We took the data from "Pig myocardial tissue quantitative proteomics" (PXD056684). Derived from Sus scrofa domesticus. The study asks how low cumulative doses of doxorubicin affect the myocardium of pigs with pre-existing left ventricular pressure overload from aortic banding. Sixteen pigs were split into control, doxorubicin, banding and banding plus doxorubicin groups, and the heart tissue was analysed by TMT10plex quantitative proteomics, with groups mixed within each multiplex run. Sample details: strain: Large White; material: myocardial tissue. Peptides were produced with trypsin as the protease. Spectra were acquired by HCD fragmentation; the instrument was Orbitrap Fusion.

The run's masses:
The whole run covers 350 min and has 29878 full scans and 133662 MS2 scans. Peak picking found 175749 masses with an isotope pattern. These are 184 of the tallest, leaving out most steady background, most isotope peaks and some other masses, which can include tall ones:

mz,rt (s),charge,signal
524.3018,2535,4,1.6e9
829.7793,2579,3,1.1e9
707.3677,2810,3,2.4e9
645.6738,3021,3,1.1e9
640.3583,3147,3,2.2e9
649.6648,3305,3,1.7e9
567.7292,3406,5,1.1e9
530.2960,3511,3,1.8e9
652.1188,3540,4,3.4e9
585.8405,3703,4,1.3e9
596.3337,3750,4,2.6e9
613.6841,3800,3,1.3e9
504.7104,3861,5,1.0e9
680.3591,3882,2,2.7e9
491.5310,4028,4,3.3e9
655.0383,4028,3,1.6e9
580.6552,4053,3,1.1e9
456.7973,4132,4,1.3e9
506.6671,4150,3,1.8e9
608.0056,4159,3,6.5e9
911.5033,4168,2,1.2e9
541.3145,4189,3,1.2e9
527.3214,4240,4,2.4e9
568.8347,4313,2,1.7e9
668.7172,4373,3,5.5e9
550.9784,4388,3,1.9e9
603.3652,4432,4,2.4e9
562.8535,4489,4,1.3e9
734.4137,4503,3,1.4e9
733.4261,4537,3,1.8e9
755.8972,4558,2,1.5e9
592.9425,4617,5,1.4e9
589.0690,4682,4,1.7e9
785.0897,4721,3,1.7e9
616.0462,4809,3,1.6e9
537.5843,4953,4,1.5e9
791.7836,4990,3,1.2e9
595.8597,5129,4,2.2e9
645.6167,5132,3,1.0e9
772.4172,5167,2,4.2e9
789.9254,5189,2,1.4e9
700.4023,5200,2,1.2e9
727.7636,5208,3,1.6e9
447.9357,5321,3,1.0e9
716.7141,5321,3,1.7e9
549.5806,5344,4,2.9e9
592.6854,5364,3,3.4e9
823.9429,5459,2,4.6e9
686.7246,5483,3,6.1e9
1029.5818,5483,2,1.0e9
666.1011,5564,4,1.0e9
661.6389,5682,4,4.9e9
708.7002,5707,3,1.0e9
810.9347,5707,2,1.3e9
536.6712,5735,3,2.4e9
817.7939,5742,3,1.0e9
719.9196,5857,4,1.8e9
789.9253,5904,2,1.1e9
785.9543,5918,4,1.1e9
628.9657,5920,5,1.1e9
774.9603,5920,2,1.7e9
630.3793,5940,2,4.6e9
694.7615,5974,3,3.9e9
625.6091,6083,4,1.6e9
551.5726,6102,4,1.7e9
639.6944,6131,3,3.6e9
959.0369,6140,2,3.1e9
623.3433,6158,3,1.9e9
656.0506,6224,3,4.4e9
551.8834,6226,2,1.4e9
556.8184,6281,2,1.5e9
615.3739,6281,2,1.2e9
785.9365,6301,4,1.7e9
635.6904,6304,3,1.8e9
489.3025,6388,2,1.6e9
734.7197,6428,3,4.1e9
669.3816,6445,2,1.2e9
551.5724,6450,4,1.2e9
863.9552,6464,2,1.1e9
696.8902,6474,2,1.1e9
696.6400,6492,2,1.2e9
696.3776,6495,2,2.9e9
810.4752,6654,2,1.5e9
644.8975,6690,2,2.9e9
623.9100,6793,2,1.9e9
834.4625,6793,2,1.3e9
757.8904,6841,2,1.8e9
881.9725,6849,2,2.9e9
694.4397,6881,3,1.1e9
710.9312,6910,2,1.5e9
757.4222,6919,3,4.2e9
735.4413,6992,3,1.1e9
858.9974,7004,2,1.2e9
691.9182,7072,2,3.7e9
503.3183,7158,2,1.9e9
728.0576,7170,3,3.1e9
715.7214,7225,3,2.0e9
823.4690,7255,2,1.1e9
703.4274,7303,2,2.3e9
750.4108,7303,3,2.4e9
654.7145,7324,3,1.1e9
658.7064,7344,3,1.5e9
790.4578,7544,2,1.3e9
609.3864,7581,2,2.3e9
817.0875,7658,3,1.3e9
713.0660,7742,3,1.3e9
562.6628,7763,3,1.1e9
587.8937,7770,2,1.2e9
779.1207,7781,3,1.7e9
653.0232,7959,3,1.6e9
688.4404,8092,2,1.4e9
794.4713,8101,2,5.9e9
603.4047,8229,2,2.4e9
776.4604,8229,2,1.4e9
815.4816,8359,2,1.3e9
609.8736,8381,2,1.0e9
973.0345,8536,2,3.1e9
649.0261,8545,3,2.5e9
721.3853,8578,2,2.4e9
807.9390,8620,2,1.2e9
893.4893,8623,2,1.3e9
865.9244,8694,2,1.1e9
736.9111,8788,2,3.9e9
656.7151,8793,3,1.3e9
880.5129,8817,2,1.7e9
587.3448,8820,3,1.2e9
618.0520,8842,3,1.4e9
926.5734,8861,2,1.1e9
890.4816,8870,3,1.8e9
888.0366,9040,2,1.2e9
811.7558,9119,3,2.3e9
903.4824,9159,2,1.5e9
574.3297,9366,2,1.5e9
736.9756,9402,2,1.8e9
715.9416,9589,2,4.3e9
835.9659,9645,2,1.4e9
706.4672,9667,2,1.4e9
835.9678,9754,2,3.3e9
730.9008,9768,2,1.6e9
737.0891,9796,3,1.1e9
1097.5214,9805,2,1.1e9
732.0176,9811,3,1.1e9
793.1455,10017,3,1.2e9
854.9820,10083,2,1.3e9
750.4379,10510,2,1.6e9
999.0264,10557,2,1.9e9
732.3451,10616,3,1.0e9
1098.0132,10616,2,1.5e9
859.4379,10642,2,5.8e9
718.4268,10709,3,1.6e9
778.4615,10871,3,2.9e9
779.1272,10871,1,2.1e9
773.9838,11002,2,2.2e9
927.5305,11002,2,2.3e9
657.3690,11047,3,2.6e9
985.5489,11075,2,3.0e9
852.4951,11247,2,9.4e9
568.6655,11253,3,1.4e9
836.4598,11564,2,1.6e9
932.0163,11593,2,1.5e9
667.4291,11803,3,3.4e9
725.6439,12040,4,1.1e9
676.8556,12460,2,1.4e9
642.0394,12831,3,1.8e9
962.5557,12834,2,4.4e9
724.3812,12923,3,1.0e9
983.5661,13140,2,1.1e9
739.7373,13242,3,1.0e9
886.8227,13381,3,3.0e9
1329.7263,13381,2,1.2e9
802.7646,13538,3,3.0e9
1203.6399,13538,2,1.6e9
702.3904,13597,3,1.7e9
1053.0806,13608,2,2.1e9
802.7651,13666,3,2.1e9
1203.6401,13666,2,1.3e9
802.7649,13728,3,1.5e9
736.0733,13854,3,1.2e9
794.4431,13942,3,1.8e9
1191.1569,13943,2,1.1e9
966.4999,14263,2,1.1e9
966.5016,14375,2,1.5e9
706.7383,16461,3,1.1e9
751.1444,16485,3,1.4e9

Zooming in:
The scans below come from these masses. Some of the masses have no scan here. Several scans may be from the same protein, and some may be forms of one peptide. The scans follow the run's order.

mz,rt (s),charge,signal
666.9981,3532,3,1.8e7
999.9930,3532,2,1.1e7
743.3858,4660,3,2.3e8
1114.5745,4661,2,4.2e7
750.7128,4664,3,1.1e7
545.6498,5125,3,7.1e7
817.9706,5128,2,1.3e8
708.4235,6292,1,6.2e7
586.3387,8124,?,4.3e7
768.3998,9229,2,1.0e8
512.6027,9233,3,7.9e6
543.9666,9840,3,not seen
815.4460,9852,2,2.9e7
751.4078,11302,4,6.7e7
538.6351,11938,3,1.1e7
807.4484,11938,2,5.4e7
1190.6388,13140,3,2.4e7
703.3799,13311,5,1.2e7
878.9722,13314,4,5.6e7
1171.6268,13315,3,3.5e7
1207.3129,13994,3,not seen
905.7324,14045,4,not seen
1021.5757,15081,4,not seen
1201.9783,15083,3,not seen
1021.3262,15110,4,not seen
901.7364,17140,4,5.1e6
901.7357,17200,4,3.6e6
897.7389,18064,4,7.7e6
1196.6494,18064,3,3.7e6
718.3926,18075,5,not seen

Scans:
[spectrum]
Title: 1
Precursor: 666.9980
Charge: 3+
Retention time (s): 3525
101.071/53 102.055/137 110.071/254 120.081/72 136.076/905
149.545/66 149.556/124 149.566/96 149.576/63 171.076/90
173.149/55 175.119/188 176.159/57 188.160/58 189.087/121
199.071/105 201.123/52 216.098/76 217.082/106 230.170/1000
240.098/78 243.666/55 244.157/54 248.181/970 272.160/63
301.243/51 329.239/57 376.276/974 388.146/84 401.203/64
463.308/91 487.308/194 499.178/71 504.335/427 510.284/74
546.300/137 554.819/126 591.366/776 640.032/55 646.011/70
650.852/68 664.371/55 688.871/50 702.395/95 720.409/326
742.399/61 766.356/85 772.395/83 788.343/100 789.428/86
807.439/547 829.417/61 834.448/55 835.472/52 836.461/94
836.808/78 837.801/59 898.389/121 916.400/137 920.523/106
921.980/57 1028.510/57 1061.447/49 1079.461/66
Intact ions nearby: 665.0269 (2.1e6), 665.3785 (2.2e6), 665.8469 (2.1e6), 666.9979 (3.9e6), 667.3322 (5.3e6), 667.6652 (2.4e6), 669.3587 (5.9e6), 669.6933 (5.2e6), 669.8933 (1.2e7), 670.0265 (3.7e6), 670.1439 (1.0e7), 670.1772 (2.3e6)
Leading candidate: TGIEQGSDAGYLSESQK(tmt) - very strong, 99%
Peak assignments: 230.170 = cleaved tag, 376.276 = y1, 136.076 = immonium Y, 591.366 = y3, 807.439 = y5, 504.335 = y2, 720.409 = y4, 487.308 = y2-17, 916.400 = b10, 102.055 = immonium E, 189.087 = int. SE-28, 898.389 = b10-18, 217.082 = int. SE, 920.523 = y6, 199.071 = int. SE-18, 788.343 = b8, 702.395 = y4-18, 789.428 = y5-18, 388.146 = int. QGSD, 216.098 = int. SQ, 1079.461 = b11, 401.203 = b4, 272.160 = b3, 244.157 = y2-17^2+, 101.071 = immonium Q, 201.123 = int. LS, 1061.447 = b11-18

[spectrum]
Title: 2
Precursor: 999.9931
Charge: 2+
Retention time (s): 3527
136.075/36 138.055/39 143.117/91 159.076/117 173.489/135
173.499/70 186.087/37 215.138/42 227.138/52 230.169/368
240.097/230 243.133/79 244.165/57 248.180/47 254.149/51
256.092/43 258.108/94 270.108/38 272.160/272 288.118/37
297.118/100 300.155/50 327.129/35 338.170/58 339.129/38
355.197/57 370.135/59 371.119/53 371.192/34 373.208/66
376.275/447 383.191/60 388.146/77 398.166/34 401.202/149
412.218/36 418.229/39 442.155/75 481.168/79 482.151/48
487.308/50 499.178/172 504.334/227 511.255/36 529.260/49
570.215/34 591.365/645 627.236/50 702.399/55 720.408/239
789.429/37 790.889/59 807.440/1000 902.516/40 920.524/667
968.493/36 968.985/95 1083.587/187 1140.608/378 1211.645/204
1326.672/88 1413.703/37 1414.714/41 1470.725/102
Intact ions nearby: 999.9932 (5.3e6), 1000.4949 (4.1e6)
The same neutral mass as scan 1, in a different charge state and at about the same time. Recurring here: that scan's b3, b4, y1, y2, y3, y4, y5 and y6.
Leading candidate: TGIEQGSDAGYLSESQK(tmt) - very strong, 99%
Peak assignments: 807.440 = y5, 920.524 = y6, 591.365 = y3, 376.275 = y1, 1140.608 = y8, 230.169 = cleaved tag, 272.160 = b3, 720.408 = y4, 240.097 = int. EQ-18, 504.334 = y2, 1211.645 = y9, 1083.587 = y7, 401.202 = b4, 159.076 = b2, 1470.725 = y12, 258.108 = int. EQ, 1326.672 = y10, 243.133 = int. IE, 388.146 = int. QGSD, 373.208 = a4, 383.191 = b4-18, 790.889 = y13-18^2+, 244.165 = a3, 702.399 = y4-18, 254.149 = b3-18, 487.308 = y2-17, 300.155 = int. GIE, 529.260 = b5, 215.138 = int. IE-28, 1414.714 = y11 isotope, 902.516 = y6-18, 789.429 = y5-18, 1413.703 = y11, 186.087 = int. QG, 136.075 = immonium Y, 511.255 = b5-18, 371.192 = int. IEQ

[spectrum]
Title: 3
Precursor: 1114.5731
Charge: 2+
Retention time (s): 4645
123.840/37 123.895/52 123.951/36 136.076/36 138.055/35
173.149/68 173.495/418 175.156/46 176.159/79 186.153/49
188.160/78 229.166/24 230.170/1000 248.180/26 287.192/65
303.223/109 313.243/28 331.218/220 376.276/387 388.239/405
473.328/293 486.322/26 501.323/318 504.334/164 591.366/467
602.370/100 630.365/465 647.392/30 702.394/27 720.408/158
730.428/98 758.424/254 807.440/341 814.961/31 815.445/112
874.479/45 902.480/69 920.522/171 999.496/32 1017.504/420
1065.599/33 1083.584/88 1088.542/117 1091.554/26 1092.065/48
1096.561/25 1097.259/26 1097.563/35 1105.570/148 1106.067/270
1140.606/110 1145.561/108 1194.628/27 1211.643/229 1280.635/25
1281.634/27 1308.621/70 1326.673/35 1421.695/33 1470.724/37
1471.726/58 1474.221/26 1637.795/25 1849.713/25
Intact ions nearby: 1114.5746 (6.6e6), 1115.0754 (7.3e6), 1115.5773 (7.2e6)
Against scan 1, the neutral mass is about 229.16 Da heavier. Shared peaks include that scan's y1, y2, y3, y4, y5 and y6. Shifted by that mass: that scan's b3 to 501.323, b4 to 630.365, b8 to 1017.504, b10 to 1145.561, b11 to 1308.621.
Leading candidate: (tmt)-TGIEQGSDAGYLSESQK(tmt) - very strong, 99%
Peak assignments: 230.170 = cleaved tag, 591.366 = y3, 630.365 = b4, 1017.504 = b8, 388.239 = b2, 376.276 = y1, 807.440 = y5, 501.323 = b3, 473.328 = a3, 1106.067 = p-17^2+, 758.424 = b5, 1211.643 = y9, 331.218 = b1, 920.522 = y6, 504.334 = y2, 720.408 = y4, 1105.570 = p-18^2+, 1088.542 = b9, 815.445 = b6, 1140.606 = y8, 303.223 = a1, 1145.561 = b10, 602.370 = a4, 730.428 = a5, 1083.584 = y7, 1308.621 = b11, 902.480 = b7, 1471.726 = y12 isotope, 874.479 = a7, 1470.724 = y12, 136.076 = immonium Y, 1326.673 = y10, 999.496 = b8-18, 702.394 = y4-18, 1194.628 = y9-17, 1281.634 = a11 isotope, 486.322 = y2-18, 1637.795 = b14, 1280.635 = a11

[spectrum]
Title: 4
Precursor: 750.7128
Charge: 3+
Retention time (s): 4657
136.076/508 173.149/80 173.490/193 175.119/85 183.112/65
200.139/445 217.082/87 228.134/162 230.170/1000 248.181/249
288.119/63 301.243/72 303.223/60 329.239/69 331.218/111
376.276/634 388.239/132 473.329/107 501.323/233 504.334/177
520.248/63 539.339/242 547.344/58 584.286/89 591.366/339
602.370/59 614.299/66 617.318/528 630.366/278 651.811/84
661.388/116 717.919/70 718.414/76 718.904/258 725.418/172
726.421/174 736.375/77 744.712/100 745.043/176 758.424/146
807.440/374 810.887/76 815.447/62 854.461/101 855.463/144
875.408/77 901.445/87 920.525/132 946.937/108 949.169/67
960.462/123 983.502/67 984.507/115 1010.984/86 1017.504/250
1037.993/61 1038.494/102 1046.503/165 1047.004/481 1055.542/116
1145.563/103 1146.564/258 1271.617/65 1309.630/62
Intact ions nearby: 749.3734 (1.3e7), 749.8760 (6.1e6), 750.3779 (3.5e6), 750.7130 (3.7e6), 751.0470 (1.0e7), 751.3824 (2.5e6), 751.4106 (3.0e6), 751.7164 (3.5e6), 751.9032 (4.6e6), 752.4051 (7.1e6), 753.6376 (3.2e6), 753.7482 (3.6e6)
Leading candidate: no peptide assigned

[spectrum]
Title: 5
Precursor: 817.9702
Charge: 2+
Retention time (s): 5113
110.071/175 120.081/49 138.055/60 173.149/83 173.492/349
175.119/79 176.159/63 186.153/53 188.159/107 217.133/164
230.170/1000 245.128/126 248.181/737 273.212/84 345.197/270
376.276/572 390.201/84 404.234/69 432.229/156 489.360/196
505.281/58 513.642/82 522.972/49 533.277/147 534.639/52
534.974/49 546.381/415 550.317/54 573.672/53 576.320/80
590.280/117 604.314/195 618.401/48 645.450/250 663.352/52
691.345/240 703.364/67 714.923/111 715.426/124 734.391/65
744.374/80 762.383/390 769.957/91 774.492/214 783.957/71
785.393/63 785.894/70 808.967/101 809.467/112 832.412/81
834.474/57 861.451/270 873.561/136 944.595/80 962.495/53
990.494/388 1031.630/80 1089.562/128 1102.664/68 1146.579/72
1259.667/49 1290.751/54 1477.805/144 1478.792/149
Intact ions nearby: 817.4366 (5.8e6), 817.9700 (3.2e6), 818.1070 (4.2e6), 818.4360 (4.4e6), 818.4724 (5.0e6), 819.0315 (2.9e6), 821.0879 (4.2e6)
Leading candidate: (tmt)-DSTASAVEVGLK(tmt) - very strong, 99%
Peak assignments: 230.170 = cleaved tag, 376.276 = y1, 546.381 = y3, 762.383 = b6, 990.494 = b8, 861.451 = b7, 345.197 = b1, 645.450 = y4, 691.345 = b5, 774.492 = y5, 489.360 = y2, 604.314 = b4, 432.229 = b2, 533.277 = b3, 873.561 = y6, 1089.562 = b9, 809.467 = p-18^2+ isotope, 808.967 = p-18^2+, 944.595 = y7, 576.320 = a4, 744.374 = b6-18, 1031.630 = y8, 1146.579 = b10, 404.234 = a2, 1102.664 = y9, 734.391 = a6, 505.281 = a3, 1290.751 = y11, 962.495 = a8, 663.352 = a5, 1259.667 = b11

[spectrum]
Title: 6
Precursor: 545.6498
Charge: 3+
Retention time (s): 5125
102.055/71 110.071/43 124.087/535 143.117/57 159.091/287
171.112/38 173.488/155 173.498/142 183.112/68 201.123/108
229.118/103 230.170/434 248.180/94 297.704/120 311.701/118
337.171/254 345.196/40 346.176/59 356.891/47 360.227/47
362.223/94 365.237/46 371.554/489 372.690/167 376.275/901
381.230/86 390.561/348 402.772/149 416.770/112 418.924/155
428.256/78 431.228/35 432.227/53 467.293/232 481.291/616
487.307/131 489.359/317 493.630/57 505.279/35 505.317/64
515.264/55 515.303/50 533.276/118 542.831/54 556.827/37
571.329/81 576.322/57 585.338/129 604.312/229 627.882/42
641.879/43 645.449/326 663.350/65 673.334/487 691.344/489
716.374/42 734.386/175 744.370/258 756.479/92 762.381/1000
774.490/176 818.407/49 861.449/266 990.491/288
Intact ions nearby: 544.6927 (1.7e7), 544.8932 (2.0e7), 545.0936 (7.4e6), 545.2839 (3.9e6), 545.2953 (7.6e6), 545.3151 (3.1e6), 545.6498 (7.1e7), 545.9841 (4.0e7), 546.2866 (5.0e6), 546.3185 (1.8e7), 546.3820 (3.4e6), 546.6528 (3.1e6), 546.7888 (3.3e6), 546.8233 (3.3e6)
The same neutral mass as scan 5, at another charge and at about the same time. Shared peaks include that scan's b5, b6, b7, b8, y1, y2, y4 and y5.
Leading candidate: (tmt)-DSTASAVEVGLK(tmt) - very strong, 99%
Peak assignments: 762.381 = b6, 376.275 = y1, 691.344 = b5, 673.334 = b5-18, 230.170 = cleaved tag, 645.449 = y4, 489.359 = y2, 990.491 = b8, 861.449 = b7, 744.370 = b6-18, 604.312 = b4, 774.490 = y5, 734.386 = a6, 533.276 = b3, 201.123 = int. VE-28, 229.118 = int. VE, 756.479 = y5-18, 102.055 = immonium E, 663.350 = a5, 143.117 = int. AV-28, 515.264 = b3-18, 542.831 = y9-18^2+, 432.227 = b2, 345.196 = b1, 171.112 = int. AV, 505.279 = a3

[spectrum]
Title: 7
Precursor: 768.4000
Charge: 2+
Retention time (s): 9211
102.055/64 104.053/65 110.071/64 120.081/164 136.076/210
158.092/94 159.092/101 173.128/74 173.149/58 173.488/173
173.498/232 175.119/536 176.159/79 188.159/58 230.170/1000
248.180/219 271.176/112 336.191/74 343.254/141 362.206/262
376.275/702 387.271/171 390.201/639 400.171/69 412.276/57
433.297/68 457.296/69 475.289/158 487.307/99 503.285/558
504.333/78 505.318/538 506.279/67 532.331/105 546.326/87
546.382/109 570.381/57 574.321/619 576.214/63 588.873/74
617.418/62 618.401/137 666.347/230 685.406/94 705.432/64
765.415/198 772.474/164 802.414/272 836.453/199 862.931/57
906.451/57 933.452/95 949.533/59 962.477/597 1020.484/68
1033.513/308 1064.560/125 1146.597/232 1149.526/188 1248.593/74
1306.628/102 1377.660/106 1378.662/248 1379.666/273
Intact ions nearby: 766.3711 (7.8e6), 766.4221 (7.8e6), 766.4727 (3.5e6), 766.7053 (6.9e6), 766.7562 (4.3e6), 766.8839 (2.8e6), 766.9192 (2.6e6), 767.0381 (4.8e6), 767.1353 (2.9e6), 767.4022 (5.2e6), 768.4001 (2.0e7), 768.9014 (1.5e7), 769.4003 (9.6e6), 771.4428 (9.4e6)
Leading candidate: (tmt)-C(cam)LAPMMSEVLR - very strong, 99%
Peak assignments: 230.170 = cleaved tag, 390.201 = b1, 574.321 = b3, 962.477 = y8, 503.285 = b2, 175.119 = y1, 1033.513 = y9, 802.414 = b5, 362.206 = a1, 1146.597 = y10, 1149.526 = b8, 387.271 = y3, 475.289 = a2, 271.176 = y2-17, 933.452 = b6, 158.092 = y1-17, 546.326 = a3, 1248.593 = b9, 1020.484 = b7, 104.053 = immonium M, 102.055 = immonium E, 576.214 = int. PMMSE

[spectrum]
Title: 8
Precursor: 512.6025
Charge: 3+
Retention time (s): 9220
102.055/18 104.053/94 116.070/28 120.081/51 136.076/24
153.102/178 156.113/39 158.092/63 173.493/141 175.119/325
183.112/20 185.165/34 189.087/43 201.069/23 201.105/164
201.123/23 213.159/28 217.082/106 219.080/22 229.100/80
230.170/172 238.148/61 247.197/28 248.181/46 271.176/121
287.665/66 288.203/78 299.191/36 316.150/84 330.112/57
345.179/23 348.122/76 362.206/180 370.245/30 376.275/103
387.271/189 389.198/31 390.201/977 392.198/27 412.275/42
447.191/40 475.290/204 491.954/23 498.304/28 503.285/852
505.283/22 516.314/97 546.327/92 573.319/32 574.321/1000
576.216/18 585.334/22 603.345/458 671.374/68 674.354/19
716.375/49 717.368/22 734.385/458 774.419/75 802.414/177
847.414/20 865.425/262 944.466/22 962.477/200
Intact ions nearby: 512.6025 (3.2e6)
Same neutral mass as scan 7, in a different charge state and at about the same time. The peaks in common include scan 7's b1, b2, b3, b5, y1, y3 and y8.
Leading candidate: (tmt)-C(cam)LAPMMSEVLR - very strong, 99%
Peak assignments: 574.321 = b3, 390.201 = b1, 503.285 = b2, 603.345 = y5, 734.385 = y6, 175.119 = y1, 865.425 = y7, 475.290 = a2, 962.477 = y8, 387.271 = y3, 362.206 = a1, 802.414 = b5, 230.170 = cleaved tag, 201.105 = int. PM-28, 271.176 = y2-17, 217.082 = int. SE, 516.314 = y4, 104.053 = immonium M, 546.327 = a3, 316.150 = int. SEV, 229.100 = int. PM, 288.203 = y2, 348.122 = int. MSE, 774.419 = a5, 671.374 = b4, 158.092 = y1-17, 330.112 = int. MSE-18, 716.375 = y6-18, 189.087 = int. SE-28, 447.191 = int. MSEV, 185.165 = int. VL-28, 370.245 = y3-17, 498.304 = y4-18, 213.159 = int. VL, 345.179 = y9^3+, 201.069 = int. MS-18, 585.334 = y5-18, 944.466 = y8-18, 219.080 = int. MS, 847.414 = y7-18, 102.055 = immonium E, 576.216 = int. PMMSE

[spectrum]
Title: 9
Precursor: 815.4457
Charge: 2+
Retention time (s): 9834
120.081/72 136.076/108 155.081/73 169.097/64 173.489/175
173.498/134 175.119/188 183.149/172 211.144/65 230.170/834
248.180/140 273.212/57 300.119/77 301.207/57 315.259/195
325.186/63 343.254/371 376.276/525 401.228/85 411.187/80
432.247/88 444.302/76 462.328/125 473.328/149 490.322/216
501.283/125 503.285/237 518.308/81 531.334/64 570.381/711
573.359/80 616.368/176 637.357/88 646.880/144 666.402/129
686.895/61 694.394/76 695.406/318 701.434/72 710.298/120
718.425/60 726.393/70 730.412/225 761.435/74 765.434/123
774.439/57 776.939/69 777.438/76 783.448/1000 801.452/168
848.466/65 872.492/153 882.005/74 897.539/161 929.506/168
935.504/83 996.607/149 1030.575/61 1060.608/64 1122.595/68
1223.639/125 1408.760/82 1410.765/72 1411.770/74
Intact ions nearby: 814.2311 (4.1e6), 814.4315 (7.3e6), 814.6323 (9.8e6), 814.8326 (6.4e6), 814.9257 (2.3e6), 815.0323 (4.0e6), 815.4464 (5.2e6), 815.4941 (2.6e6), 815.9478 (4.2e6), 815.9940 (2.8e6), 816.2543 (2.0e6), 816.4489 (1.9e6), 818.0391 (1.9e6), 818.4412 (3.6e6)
Leading candidate: (tmt)-LTSYAM(ox)SIPFVR - very strong, 99%
Peak assignments: 783.448 = p-64^2+, 230.170 = cleaved tag, 343.254 = b1, 315.259 = a1, 175.119 = y1, 872.492 = y8-64, 666.402 = a4, 1223.639 = y11-64, 501.283 = y4-17, 765.434 = b5, 136.076 = immonium Y, 935.504 = b7-64, 518.308 = y4, 444.302 = b2, 694.394 = b4, 120.081 = immonium F, 1122.595 = y10-64, 848.466 = b6-64, 531.334 = b3, 718.425 = y6
Another precursor seems to contribute: (tmt)-AMAINAAGVGPPSEPSDPAVAGDPIYPPGPPSRPEVK(tmt), charge 5, m/z 814.23; its peaks: 376.276 = y1, 432.247 = b2, 503.285 = b3, 616.368 = b4, 701.434 = y4, 730.412 = b5, 801.452 = b6, 929.506 = b8

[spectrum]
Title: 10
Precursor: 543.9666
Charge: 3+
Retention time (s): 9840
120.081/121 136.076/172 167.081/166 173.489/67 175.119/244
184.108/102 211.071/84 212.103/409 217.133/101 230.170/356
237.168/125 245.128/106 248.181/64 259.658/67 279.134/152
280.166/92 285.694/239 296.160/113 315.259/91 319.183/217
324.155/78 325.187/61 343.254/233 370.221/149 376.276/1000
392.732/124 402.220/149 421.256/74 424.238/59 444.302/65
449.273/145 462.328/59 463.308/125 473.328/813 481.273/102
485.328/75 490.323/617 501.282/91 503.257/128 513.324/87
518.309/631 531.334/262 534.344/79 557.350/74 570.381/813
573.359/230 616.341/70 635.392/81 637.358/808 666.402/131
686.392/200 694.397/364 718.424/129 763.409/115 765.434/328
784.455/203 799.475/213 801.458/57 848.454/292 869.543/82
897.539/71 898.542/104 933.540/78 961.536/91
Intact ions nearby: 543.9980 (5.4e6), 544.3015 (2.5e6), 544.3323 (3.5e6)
Same neutral mass as scan 9, at another charge and at about the same time. Shared peaks include that scan's b1, b2, b3, b4, b5, y1, y4 and y6.
Leading candidate: (tmt)-LTSYAM(ox)SIPFVR - very strong, 99%
Peak assignments: 518.309 = y4, 694.397 = b4, 230.170 = cleaved tag, 765.434 = b5, 531.334 = b3, 175.119 = y1, 343.254 = b1, 136.076 = immonium Y, 666.402 = a4, 718.424 = y6, 120.081 = immonium F, 315.259 = a1, 501.282 = y4-17, 513.324 = b3-18, 421.256 = y3, 259.658 = y4^2+, 444.302 = b2, 801.458 = y7-64
Another precursor seems to contribute: (tmt)-LFM(ox)PNLVPPK(tmt), charge 3, m/z 544.00; its peaks: 376.276 = y1, 473.328 = y2, 490.323 = b2, 570.381 = y3, 637.358 = b3, 848.454 = b5, 961.536 = b6

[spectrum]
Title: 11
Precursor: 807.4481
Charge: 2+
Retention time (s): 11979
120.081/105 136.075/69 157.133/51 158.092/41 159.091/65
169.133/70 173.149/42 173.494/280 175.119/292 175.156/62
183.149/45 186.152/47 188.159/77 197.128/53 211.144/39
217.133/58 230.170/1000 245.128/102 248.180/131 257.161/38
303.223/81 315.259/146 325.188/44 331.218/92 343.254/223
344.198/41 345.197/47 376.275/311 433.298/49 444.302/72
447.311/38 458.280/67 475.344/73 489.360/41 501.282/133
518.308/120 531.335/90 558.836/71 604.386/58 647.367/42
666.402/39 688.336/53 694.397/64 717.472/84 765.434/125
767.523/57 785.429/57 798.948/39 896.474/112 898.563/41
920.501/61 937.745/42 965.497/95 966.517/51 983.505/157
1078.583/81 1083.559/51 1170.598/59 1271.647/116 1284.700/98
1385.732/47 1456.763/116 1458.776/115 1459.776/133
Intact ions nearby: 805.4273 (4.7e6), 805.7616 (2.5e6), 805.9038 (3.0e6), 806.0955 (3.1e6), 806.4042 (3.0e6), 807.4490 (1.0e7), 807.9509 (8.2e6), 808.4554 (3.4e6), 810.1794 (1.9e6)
Relative to scan 9, the neutral mass is about 16.00 Da lighter. Shared peaks include that scan's b1, b2, b3, b4, b5, y1 and y4.
Leading candidate: (tmt)-LTSYAMSIPFVR - very strong, 99%
Peak assignments: 230.170 = cleaved tag, 175.119 = y1, 343.254 = b1, 983.505 = b7, 315.259 = a1, 501.282 = y4-17, 765.434 = b5, 518.308 = y4, 1271.647 = y11, 896.474 = b6, 120.081 = immonium F, 965.497 = b7-18, 531.335 = b3, 1078.583 = b8-18, 444.302 = b2, 136.075 = immonium Y, 694.397 = b4, 920.501 = y8, 1170.598 = y10, 1083.559 = y9, 344.198 = int. PFV, 158.092 = y1-17, 666.402 = a4, 257.161 = y2-17

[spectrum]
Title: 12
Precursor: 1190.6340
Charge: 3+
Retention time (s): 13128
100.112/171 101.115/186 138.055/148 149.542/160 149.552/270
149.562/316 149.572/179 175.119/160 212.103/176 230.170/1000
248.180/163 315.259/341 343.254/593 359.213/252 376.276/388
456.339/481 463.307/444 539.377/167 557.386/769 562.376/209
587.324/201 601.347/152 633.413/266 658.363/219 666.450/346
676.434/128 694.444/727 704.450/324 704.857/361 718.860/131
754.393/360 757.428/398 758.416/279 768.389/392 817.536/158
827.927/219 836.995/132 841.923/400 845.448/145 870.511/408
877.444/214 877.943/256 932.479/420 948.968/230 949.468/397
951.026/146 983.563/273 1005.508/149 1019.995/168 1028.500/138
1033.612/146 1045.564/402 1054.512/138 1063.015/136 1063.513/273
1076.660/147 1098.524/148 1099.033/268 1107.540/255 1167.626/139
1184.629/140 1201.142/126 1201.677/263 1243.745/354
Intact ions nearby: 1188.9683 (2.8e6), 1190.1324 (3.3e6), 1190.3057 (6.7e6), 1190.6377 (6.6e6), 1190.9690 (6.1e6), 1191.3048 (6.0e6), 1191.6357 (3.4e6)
Leading candidate: (tmt)-EVEAVIPDH(cam)C(cam)VFASNTSALPISEIAAVSK(tmt) - moderate, 75%
Peak assignments: 230.170 = cleaved tag, 463.307 = y2, 870.511 = b6, 841.923 = b12^2+, 757.428 = b5, 768.389 = b11^2+, 376.276 = y1, 1243.745 = y10, 704.450 = y5, 1063.513 = b17-17^2+, 1099.033 = b18-17^2+, 633.413 = y4, 877.943 = b13^2+ isotope, 1107.540 = b18^2+, 359.213 = b1, 658.363 = b4, 877.444 = b13^2+, 562.376 = y3, 587.324 = b3, 1019.995 = b16-17^2+, 817.536 = y6, 1098.524 = b18-18^2+, 1033.612 = y8, 1184.629 = p-18^3+, 1028.500 = b16^2+, 1063.015 = b17-18^2+, 718.860 = b10^2+

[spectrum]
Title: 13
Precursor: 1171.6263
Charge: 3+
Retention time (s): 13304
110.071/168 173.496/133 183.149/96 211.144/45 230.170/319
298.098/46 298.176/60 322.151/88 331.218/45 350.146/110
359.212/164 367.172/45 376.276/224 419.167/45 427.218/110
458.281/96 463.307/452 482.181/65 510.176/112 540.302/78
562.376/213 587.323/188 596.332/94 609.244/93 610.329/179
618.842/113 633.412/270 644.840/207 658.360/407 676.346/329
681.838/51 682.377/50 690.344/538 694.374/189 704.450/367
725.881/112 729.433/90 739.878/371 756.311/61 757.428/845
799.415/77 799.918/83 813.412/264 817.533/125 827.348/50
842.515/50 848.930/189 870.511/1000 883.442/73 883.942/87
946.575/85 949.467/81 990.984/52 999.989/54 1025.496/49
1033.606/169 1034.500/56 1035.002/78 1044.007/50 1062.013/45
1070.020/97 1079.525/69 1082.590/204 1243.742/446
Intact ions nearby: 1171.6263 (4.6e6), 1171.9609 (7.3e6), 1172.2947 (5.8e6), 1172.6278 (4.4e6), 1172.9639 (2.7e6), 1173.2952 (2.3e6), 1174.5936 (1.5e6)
Leading candidate: (tmt)-EVEAVIPDHC(cam)VFASNTSALPISEIAAVSK(tmt) - very strong, 99%
Peak assignments: 870.511 = b6, 757.428 = b5, 690.344 = b10^2+, 463.307 = y2, 1243.742 = y10, 658.360 = b4, 739.878 = b11^2+, 704.450 = y5, 230.170 = cleaved tag, 633.412 = y4, 813.412 = b12^2+, 376.276 = y1, 562.376 = y3, 1082.590 = b8, 848.930 = b13^2+, 587.323 = b3, 610.329 = b9^2+, 1033.606 = y8, 110.071 = immonium H, 359.212 = b1, 817.533 = y6, 510.176 = int. PDHC(cam), 350.146 = int. PDH, 427.218 = int. PISE, 1070.020 = b18-18^2+, 183.149 = int. IP-28, 458.281 = b2, 609.244 = int. PDHC(cam)V, 729.433 = a5, 883.942 = b14-18^2+ isotope, 946.575 = y7, 949.467 = b15^2+, 1035.002 = b17-17^2+, 540.302 = int. PISEI, 883.442 = b14-18^2+, 756.311 = int. PDHC(cam)VF, 298.176 = int. PIS, 1034.500 = b17-18^2+, 999.989 = b16^2+, 990.984 = b16-18^2+, 842.515 = a6, 298.098 = int. HC(cam), 331.218 = a1, 211.144 = int. IP

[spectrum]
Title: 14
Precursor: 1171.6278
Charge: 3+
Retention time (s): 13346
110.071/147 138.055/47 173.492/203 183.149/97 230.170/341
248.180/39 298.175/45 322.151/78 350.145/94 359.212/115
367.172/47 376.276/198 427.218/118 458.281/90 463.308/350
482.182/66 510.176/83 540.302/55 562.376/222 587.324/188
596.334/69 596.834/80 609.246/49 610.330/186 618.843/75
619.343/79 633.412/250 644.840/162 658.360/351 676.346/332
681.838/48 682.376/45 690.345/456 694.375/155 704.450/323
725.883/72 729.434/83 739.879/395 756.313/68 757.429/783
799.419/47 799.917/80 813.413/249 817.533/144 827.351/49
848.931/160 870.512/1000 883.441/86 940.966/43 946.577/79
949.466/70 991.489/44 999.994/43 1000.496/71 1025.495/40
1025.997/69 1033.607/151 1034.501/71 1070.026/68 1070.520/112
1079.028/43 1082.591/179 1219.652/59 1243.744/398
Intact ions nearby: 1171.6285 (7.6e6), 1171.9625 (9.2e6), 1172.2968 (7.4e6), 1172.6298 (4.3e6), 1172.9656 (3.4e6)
Same precursor as scan 13. Recurring here: that scan's y2, y3, y4, y5, y6, y7, y8 and y10.
Leading candidate: (tmt)-EVEAVIPDHC(cam)VFASNTSALPISEIAAVSK(tmt) - very strong, 99%
Peak assignments: 870.512 = b6, 757.429 = b5, 690.345 = b10^2+, 1243.744 = y10, 739.879 = b11^2+, 658.360 = b4, 463.308 = y2, 230.170 = cleaved tag, 704.450 = y5, 633.412 = y4, 813.413 = b12^2+, 562.376 = y3, 376.276 = y1, 587.324 = b3, 610.330 = b9^2+, 1082.591 = b8, 848.931 = b13^2+, 1033.607 = y8, 110.071 = immonium H, 817.533 = y6, 427.218 = int. PISE, 359.212 = b1, 1070.520 = b18-17^2+, 350.145 = int. PDH, 458.281 = b2, 883.441 = b14-18^2+, 729.434 = a5, 510.176 = int. PDHC(cam), 946.577 = y7, 1034.501 = b17-18^2+, 1000.496 = b16^2+ isotope, 949.466 = b15^2+, 1070.026 = b18-18^2+, 756.313 = int. PDHC(cam)VF, 1219.652 = b9, 540.302 = int. PISEI, 609.246 = int. PDHC(cam)V, 298.175 = int. PIS, 1079.028 = b18^2+, 999.994 = b16^2+

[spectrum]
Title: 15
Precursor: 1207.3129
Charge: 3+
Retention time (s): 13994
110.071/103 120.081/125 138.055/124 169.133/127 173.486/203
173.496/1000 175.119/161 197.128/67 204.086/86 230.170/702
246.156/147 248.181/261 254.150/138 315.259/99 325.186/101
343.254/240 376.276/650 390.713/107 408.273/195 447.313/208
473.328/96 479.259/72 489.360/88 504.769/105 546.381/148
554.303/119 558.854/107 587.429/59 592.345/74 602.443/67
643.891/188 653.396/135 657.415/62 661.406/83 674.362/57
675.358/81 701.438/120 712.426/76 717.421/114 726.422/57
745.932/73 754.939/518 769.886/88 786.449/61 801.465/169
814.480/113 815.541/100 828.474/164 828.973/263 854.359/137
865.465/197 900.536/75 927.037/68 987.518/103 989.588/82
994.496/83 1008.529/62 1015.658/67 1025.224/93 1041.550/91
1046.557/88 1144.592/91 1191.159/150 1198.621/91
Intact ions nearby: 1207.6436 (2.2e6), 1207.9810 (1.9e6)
Leading candidate: (tmt)-K(tmt)LDSLTTSFGFPVGAATLM(ox)DEVGM(ox)DVAK(tmt) - strong, 90%
Peak assignments: 230.170 = cleaved tag, 376.276 = y1, 754.939 = b10^2+, 828.973 = b11^2+ isotope, 447.313 = y2, 865.465 = y6, 408.273 = b3^2+, 643.891 = b8-18^2+, 801.465 = y6-64, 828.474 = b11^2+, 546.381 = y3, 254.150 = int. PVG, 120.081 = immonium F, 717.421 = b9-18^2+, 558.854 = b6^2+, 325.186 = int. PVGA, 815.541 = b3, 661.406 = y4, 900.536 = y7-64, 745.932 = b10-18^2+, 1015.658 = b5, 587.429 = b1, 726.422 = b9^2+

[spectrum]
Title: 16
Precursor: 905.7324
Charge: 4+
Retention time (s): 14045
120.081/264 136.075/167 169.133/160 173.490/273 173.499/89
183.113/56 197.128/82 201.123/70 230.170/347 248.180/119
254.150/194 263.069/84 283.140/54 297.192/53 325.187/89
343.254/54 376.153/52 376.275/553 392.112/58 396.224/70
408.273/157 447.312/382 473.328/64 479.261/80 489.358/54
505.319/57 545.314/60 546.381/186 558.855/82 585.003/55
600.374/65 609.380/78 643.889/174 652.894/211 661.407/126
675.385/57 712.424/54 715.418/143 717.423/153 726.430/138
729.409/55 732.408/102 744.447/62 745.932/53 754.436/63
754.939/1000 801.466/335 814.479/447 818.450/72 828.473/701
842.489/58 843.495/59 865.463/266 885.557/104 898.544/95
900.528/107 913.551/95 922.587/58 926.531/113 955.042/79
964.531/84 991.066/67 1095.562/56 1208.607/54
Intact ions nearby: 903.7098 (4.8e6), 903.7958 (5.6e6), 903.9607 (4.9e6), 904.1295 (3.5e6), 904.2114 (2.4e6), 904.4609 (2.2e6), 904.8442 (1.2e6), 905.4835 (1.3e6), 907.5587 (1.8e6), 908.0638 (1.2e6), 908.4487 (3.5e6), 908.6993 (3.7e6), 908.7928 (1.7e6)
Same neutral mass as scan 15, at another charge. The peaks in common include scan 15's b9^2+, b10^2+, b11^2+, y1, y2, y3, y4 and y6.
Leading candidate: (tmt)-K(tmt)LDSLTTSFGFPVGAATLM(ox)DEVGM(ox)DVAK(tmt) - very strong, 99%
Peak assignments: 754.939 = b10^2+, 828.473 = b11^2+, 376.275 = y1, 447.312 = y2, 230.170 = cleaved tag, 801.466 = y6-64, 865.463 = y6, 120.081 = immonium F, 652.894 = b8^2+, 254.150 = int. PVG, 546.381 = y3, 643.889 = b8-18^2+, 169.133 = int. PV-28, 408.273 = b3^2+, 717.423 = b9-18^2+, 726.430 = b9^2+, 661.407 = y4, 926.531 = b13^2+, 325.187 = int. PVGA, 263.069 = int. M(ox)D, 964.531 = y7, 197.128 = int. PV, 558.855 = b6^2+, 955.042 = b14^2+, 609.380 = b7^2+, 201.123 = int. SL, 396.224 = int. PVGAA, 600.374 = b7-18^2+, 744.447 = y5-64, 392.112 = int. M(ox)DE, 183.113 = int. SL-18, 1208.607 = y9, 745.932 = b10-18^2+, 376.153 = int. LM(ox)D

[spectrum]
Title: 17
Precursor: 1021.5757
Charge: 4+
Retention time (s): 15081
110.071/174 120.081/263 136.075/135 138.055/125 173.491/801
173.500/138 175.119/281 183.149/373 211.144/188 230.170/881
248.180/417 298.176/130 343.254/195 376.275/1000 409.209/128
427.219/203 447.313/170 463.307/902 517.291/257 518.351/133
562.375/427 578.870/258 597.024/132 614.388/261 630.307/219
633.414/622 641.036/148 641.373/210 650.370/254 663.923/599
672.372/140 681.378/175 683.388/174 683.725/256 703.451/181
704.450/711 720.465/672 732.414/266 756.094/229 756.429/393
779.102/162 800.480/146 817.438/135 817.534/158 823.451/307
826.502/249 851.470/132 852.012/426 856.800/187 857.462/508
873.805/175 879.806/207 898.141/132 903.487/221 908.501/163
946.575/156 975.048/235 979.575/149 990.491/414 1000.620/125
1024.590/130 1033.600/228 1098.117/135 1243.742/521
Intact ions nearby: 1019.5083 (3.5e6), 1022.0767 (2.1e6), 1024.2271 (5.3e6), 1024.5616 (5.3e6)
Leading candidate: (tmt)-VLK(tmt)EVEAVIPDHC(cam)VFASNTSALPISEIAAVSK(tmt) with an M+1 precursor - very strong, 98%
Peak assignments: 376.275 = y1, 463.307 = y2, 230.170 = cleaved tag, 704.450 = y5, 720.465 = b9^2+, 633.414 = y4, 663.923 = b8^2+, 1243.742 = y10, 562.375 = y3, 756.429 = b16^3+ isotope, 183.149 = int. IP-28, 732.414 = b15^3+, 120.081 = immonium F, 614.388 = b7^2+, 578.870 = b6^2+, 683.725 = b14^3+ isotope, 650.370 = b13^3+, 826.502 = b11^2+, 975.048 = b13^2+, 756.094 = b16^3+, 1033.600 = y8, 427.219 = int. PISE, 211.144 = int. IP, 856.800 = b19^3+, 683.388 = b14^3+, 110.071 = immonium H, 817.534 = y6, 946.575 = y7, 1098.117 = b15^2+, 597.024 = b12^3+, 298.176 = int. PIS, 1024.590 = b14^2+

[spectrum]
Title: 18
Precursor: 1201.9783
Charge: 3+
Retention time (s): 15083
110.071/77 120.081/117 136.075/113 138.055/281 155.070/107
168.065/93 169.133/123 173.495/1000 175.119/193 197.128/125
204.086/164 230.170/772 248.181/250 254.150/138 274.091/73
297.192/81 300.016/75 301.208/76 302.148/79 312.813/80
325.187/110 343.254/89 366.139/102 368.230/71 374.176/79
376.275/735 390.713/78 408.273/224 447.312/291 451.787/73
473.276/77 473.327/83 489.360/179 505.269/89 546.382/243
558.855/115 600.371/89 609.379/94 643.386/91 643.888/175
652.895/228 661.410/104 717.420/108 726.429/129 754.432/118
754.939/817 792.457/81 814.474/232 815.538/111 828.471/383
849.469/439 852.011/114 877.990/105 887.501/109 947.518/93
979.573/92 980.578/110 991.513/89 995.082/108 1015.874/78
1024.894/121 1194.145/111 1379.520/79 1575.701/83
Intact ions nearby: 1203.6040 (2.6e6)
Compared with scan 16, this peptide measures about 15.99 Da lighter. The peaks in common include scan 16's b8^2+, b9^2+, b10^2+, b11^2+, y1, y2, y3 and y4. Moved by the same mass: scan 16's y6 to 849.469.
Leading candidate: (tmt)-K(tmt)LDSLTTSFGFPVGAATLM(ox)DEVGMDVAK(tmt) - very strong, 99%
Peak assignments: 754.939 = b10^2+, 230.170 = cleaved tag, 376.275 = y1, 849.469 = y6, 828.471 = b11^2+, 447.312 = y2, 546.382 = y3, 652.895 = b8^2+, 408.273 = b3^2+, 643.888 = b8-18^2+, 254.150 = int. PVG, 726.429 = b9^2+, 197.128 = int. PV, 169.133 = int. PV-28, 120.081 = immonium F, 558.855 = b6^2+, 815.538 = b3, 325.187 = int. PVGA, 717.420 = b9-18^2+, 661.410 = y4, 609.379 = b7^2+, 600.371 = b7-18^2+, 302.148 = int. GFP, 451.787 = b4^2+

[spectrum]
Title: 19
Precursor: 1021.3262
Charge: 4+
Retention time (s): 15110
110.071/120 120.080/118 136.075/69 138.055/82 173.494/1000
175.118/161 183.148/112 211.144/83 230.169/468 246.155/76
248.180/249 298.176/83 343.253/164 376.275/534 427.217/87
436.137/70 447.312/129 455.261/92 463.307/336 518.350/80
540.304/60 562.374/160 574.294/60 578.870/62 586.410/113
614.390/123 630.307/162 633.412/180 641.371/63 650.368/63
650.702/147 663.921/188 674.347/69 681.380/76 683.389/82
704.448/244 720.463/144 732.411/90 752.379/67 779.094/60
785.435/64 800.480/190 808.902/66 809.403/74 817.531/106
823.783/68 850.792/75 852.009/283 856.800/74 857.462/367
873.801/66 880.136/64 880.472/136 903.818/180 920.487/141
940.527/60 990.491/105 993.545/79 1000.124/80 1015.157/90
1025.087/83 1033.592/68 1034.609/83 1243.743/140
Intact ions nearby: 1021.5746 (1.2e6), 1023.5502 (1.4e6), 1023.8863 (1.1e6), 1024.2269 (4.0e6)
Relative to scan 14, this peptide measures about 569.41 Da heavier. Recurring here: that scan's y1, y2, y3, y4, y5, y6 and y10.
Leading candidate: (tmt)-VLK(tmt)EVEAVIPDHC(cam)VFASNTSALPISEIAAVSK(tmt) - very strong, 98%
Peak assignments: 376.275 = y1, 230.169 = cleaved tag, 463.307 = y2, 704.448 = y5, 663.921 = b8^2+, 633.412 = y4, 562.374 = y3, 720.463 = b9^2+, 1243.743 = y10, 614.390 = b7^2+, 110.071 = immonium H, 120.080 = immonium F, 817.531 = y6, 732.411 = b15^3+, 427.217 = int. PISE, 298.176 = int. PIS, 683.389 = b14^3+, 856.800 = b19^3+, 650.368 = b13^3+, 578.870 = b6^2+, 540.304 = int. PISEI

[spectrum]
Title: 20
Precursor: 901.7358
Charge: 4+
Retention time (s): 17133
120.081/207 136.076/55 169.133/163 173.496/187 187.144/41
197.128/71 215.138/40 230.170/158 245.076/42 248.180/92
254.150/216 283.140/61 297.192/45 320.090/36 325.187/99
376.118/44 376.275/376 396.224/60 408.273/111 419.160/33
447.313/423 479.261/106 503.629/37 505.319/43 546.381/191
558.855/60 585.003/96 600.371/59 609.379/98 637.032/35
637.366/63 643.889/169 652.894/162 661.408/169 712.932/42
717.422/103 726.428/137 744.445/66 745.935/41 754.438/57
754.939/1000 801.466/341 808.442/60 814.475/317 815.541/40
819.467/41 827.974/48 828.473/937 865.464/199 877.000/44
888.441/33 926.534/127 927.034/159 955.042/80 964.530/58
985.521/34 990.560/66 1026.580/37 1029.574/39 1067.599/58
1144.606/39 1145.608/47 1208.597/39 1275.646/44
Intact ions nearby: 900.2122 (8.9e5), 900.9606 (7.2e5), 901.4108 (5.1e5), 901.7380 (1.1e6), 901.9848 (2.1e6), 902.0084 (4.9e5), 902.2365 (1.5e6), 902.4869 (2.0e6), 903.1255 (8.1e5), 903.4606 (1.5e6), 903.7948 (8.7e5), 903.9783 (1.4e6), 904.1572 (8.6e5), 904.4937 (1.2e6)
The same neutral mass as scan 18, in a different charge state, but 34 min later. A modification may sit on another residue here, which would move the fragments between the two sites. Shared peaks include scan 18's b8^2+, b9^2+, b10^2+, b11^2+, y1, y2, y3 and y4.
Leading candidate: (tmt)-K(tmt)LDSLTTSFGFPVGAATLMDEVGM(ox)DVAK(tmt) - very strong, 99%
Peak assignments: 754.939 = b10^2+, 828.473 = b11^2+, 447.313 = y2, 376.275 = y1, 801.466 = y6-64, 254.150 = int. PVG, 120.081 = immonium F, 865.464 = y6, 546.381 = y3, 661.408 = y4, 643.889 = b8-18^2+, 169.133 = int. PV-28, 652.894 = b8^2+, 927.034 = b13^2+ isotope, 230.170 = cleaved tag, 726.428 = b9^2+, 926.534 = b13^2+, 408.273 = b3^2+, 717.422 = b9-18^2+, 325.187 = int. PVGA, 609.379 = b7^2+, 955.042 = b14^2+, 197.128 = int. PV, 744.445 = y5-64, 990.560 = b15^2+, 396.224 = int. PVGAA, 808.442 = y5, 558.855 = b6^2+, 600.371 = b7-18^2+, 964.530 = y7, 1067.599 = b17-18^2+, 1145.608 = y9-64 isotope, 877.000 = b12^2+, 1275.646 = y10-64, 376.118 = int. MDE, 245.076 = int. DE, 819.467 = b11-18^2+, 187.144 = int. LT-28, 745.935 = b10-18^2+, 815.541 = b3, 215.138 = int. LT, 1144.606 = y9-64, 1208.597 = y9, 1029.574 = y8-64, 320.090 = int. GM(ox)D, 419.160 = int. VGM(ox)D

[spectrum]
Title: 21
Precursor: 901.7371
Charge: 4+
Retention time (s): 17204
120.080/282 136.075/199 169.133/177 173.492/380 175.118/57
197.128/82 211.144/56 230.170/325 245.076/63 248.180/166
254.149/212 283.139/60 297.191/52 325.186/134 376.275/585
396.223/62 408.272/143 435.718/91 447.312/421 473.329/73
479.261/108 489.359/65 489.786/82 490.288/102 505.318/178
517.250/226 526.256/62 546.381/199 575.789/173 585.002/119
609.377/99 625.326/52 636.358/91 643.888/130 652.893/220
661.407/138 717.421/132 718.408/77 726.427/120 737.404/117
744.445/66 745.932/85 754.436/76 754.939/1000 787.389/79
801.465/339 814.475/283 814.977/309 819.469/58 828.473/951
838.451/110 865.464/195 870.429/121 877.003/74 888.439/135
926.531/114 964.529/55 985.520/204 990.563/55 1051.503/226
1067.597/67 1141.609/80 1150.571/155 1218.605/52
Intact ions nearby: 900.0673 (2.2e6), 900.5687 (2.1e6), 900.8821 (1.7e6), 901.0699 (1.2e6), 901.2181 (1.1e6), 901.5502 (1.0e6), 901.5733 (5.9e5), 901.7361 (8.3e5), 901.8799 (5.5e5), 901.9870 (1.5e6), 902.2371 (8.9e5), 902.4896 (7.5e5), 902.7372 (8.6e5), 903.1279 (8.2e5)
The same precursor as scan 20. Shared peaks include scan 20's b13^2+, b15^2+, y1, y2, y3, y4, y6 and y7.
Leading candidate: (tmt)-K(tmt)LDSLTTSFGFPVGAATLMDEVGM(ox)DVAK(tmt) - very strong, 99%
Peak assignments: 754.939 = b10^2+, 828.473 = b11^2+, 376.275 = y1, 447.312 = y2, 801.465 = y6-64, 230.170 = cleaved tag, 120.080 = immonium F, 652.893 = b8^2+, 254.149 = int. PVG, 546.381 = y3, 865.464 = y6, 169.133 = int. PV-28, 1150.571 = y20^2+, 408.272 = b3^2+, 661.407 = y4, 325.186 = int. PVGA, 717.421 = b9-18^2+, 643.888 = b8-18^2+, 726.427 = b9^2+, 926.531 = b13^2+, 609.377 = b7^2+, 745.932 = b10-18^2+, 197.128 = int. PV, 877.003 = b12^2+, 1067.597 = b17-18^2+, 744.445 = y5-64, 245.076 = int. DE, 396.223 = int. PVGAA, 819.469 = b11-18^2+, 964.529 = y7, 990.563 = b15^2+

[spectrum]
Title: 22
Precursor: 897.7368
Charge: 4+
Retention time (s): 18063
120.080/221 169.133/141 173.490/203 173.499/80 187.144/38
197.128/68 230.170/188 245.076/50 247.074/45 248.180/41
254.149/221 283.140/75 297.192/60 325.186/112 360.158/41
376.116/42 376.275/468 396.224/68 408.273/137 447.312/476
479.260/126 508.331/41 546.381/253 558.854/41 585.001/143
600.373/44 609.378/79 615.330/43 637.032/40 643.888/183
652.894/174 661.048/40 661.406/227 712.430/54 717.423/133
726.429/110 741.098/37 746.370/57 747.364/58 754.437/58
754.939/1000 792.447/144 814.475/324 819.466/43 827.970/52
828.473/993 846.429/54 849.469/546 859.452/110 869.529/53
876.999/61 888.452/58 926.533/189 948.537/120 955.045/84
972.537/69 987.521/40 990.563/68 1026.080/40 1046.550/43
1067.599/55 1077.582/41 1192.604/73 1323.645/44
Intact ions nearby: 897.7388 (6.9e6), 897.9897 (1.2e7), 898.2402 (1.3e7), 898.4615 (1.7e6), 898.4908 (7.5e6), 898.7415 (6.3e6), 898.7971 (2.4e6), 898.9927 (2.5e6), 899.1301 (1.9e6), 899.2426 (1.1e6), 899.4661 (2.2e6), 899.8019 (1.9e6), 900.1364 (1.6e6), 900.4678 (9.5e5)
Compared with scan 18, the neutral mass is about 15.99 Da lighter. Shared peaks include scan 18's b9^2+, b10^2+, b11^2+, y1, y2, y3, y4 and y6.
Leading candidate: (tmt)-K(tmt)LDSLTTSFGFPVGAATLMDEVGMDVAK(tmt) - very strong, 99%
Peak assignments: 754.939 = b10^2+, 828.473 = b11^2+, 849.469 = y6, 447.312 = y2, 376.275 = y1, 546.381 = y3, 661.406 = y4, 254.149 = int. PVG, 120.080 = immonium F, 926.533 = b13^2+, 230.170 = cleaved tag, 643.888 = b8-18^2+, 652.894 = b8^2+, 792.447 = y5, 169.133 = int. PV-28, 408.273 = b3^2+, 717.423 = b9-18^2+, 948.537 = y7, 325.186 = int. PVGA, 726.429 = b9^2+, 955.045 = b14^2+, 609.378 = b7^2+, 1192.604 = y9, 990.563 = b15^2+, 396.224 = int. PVGAA, 197.128 = int. PV, 876.999 = b12^2+, 1067.599 = b17-18^2+, 245.076 = int. DE, 247.074 = int. MD, 600.373 = b7-18^2+, 1323.645 = y10, 819.466 = b11-18^2+, 376.116 = int. MDE, 558.854 = b6^2+, 508.331 = b5^2+, 1077.582 = y8, 360.158 = int. LMD, 1026.080 = b16^2+

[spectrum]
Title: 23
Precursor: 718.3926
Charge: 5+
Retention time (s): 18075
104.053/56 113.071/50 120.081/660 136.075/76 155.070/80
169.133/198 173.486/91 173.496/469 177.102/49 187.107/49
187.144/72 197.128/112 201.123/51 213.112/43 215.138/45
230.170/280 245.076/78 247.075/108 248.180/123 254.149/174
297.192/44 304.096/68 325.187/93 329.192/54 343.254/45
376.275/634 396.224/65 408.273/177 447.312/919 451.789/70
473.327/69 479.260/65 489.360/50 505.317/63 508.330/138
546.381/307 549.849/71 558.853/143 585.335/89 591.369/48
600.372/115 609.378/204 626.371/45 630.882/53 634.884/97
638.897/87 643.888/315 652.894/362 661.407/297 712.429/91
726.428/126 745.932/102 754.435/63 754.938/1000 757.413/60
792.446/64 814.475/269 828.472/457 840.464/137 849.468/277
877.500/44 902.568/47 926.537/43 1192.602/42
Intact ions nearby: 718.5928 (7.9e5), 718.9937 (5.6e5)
The same neutral mass as scan 22, in a different charge state and at about the same time. Shared peaks include scan 22's b13^2+, y1, y2, y3, y4, y5, y6 and y9.
Leading candidate: (tmt)-K(tmt)LDSLTTSFGFPVGAATLMDEVGMDVAK(tmt) - very strong, 99%
Peak assignments: 754.938 = b10^2+, 447.312 = y2, 120.081 = immonium F, 376.275 = y1, 828.472 = b11^2+, 652.894 = b8^2+, 643.888 = b8-18^2+, 546.381 = y3, 661.407 = y4, 230.170 = cleaved tag, 849.468 = y6, 609.378 = b7^2+, 169.133 = int. PV-28, 408.273 = b3^2+, 254.149 = int. PVG, 558.853 = b6^2+, 508.330 = b5^2+, 726.428 = b9^2+, 600.372 = b7-18^2+, 197.128 = int. PV, 247.075 = int. MD, 745.932 = b10-18^2+, 325.187 = int. PVGA, 245.076 = int. DE, 187.144 = int. LT-28, 549.849 = b6-18^2+, 451.789 = b4^2+, 304.096 = int. GMD, 396.224 = int. PVGAA, 792.446 = y5, 104.053 = immonium M, 201.123 = int. SL, 902.568 = b4, 215.138 = int. LT, 926.537 = b13^2+, 1192.602 = y9

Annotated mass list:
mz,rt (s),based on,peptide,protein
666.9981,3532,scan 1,TGIEQGSDAGYLSESQK(tmt),HADHA
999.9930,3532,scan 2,TGIEQGSDAGYLSESQK(tmt),HADHA
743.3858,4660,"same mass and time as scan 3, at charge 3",(tmt)-TGIEQGSDAGYLSESQK(tmt),HADHA
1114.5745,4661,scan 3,(tmt)-TGIEQGSDAGYLSESQK(tmt),HADHA
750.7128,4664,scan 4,no label,-
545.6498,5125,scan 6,(tmt)-DSTASAVEVGLK(tmt),HADHA
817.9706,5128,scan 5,(tmt)-DSTASAVEVGLK(tmt),HADHA
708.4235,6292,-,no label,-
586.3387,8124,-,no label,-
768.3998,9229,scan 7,(tmt)-C(cam)LAPMMSEVLR,HADHA
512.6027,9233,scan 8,(tmt)-C(cam)LAPMMSEVLR,HADHA
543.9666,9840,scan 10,(tmt)-LTSYAM(ox)SIPFVR,HADHA
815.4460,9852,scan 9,(tmt)-LTSYAM(ox)SIPFVR,HADHA
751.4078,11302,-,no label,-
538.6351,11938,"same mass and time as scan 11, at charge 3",(tmt)-LTSYAMSIPFVR,HADHA
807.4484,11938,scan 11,(tmt)-LTSYAMSIPFVR,HADHA
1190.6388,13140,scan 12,(tmt)-EVEAVIPDH(cam)C(cam)VFASNTSALPISEIAAVSK(tmt) (uncertain),"HADHA, if the peptide is right"
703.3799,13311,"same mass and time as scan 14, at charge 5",(tmt)-EVEAVIPDHC(cam)VFASNTSALPISEIAAVSK(tmt),HADHA
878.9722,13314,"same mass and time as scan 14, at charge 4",(tmt)-EVEAVIPDHC(cam)VFASNTSALPISEIAAVSK(tmt),HADHA
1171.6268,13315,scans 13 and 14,(tmt)-EVEAVIPDHC(cam)VFASNTSALPISEIAAVSK(tmt),HADHA
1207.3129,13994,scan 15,(tmt)-K(tmt)LDSLTTSFGFPVGAATLM(ox)DEVGM(ox)DVAK(tmt),HADHA
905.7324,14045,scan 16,(tmt)-K(tmt)LDSLTTSFGFPVGAATLM(ox)DEVGM(ox)DVAK(tmt),HADHA
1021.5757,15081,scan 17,(tmt)-VLK(tmt)EVEAVIPDHC(cam)VFASNTSALPISEIAAVSK(tmt) with an M+1 precursor,HADHA
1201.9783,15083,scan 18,(tmt)-K(tmt)LDSLTTSFGFPVGAATLM(ox)DEVGMDVAK(tmt),HADHA
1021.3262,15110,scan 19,(tmt)-VLK(tmt)EVEAVIPDHC(cam)VFASNTSALPISEIAAVSK(tmt),HADHA
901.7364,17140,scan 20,(tmt)-K(tmt)LDSLTTSFGFPVGAATLMDEVGM(ox)DVAK(tmt),HADHA
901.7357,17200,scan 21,(tmt)-K(tmt)LDSLTTSFGFPVGAATLMDEVGM(ox)DVAK(tmt),HADHA
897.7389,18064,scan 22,(tmt)-K(tmt)LDSLTTSFGFPVGAATLMDEVGMDVAK(tmt),HADHA
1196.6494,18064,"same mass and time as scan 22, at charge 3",(tmt)-K(tmt)LDSLTTSFGFPVGAATLMDEVGMDVAK(tmt),HADHA
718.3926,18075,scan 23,(tmt)-K(tmt)LDSLTTSFGFPVGAATLMDEVGMDVAK(tmt),HADHA

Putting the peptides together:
- Scans 1, 2, 3, 5, 6, 7, 8, 9, 10, 11, 13, 14, 15, 16, 17, 18, 19, 20, 21, 22 and 23: 7 peptides of Trifunctional enzyme subunit alpha, mitochondrial (HADHA, Q29554). These scans cover residues 268-279, 310-326, 458-489, 520-531, 550-560 and 570-597 of its 763 residues. Scan 12 may belong here too.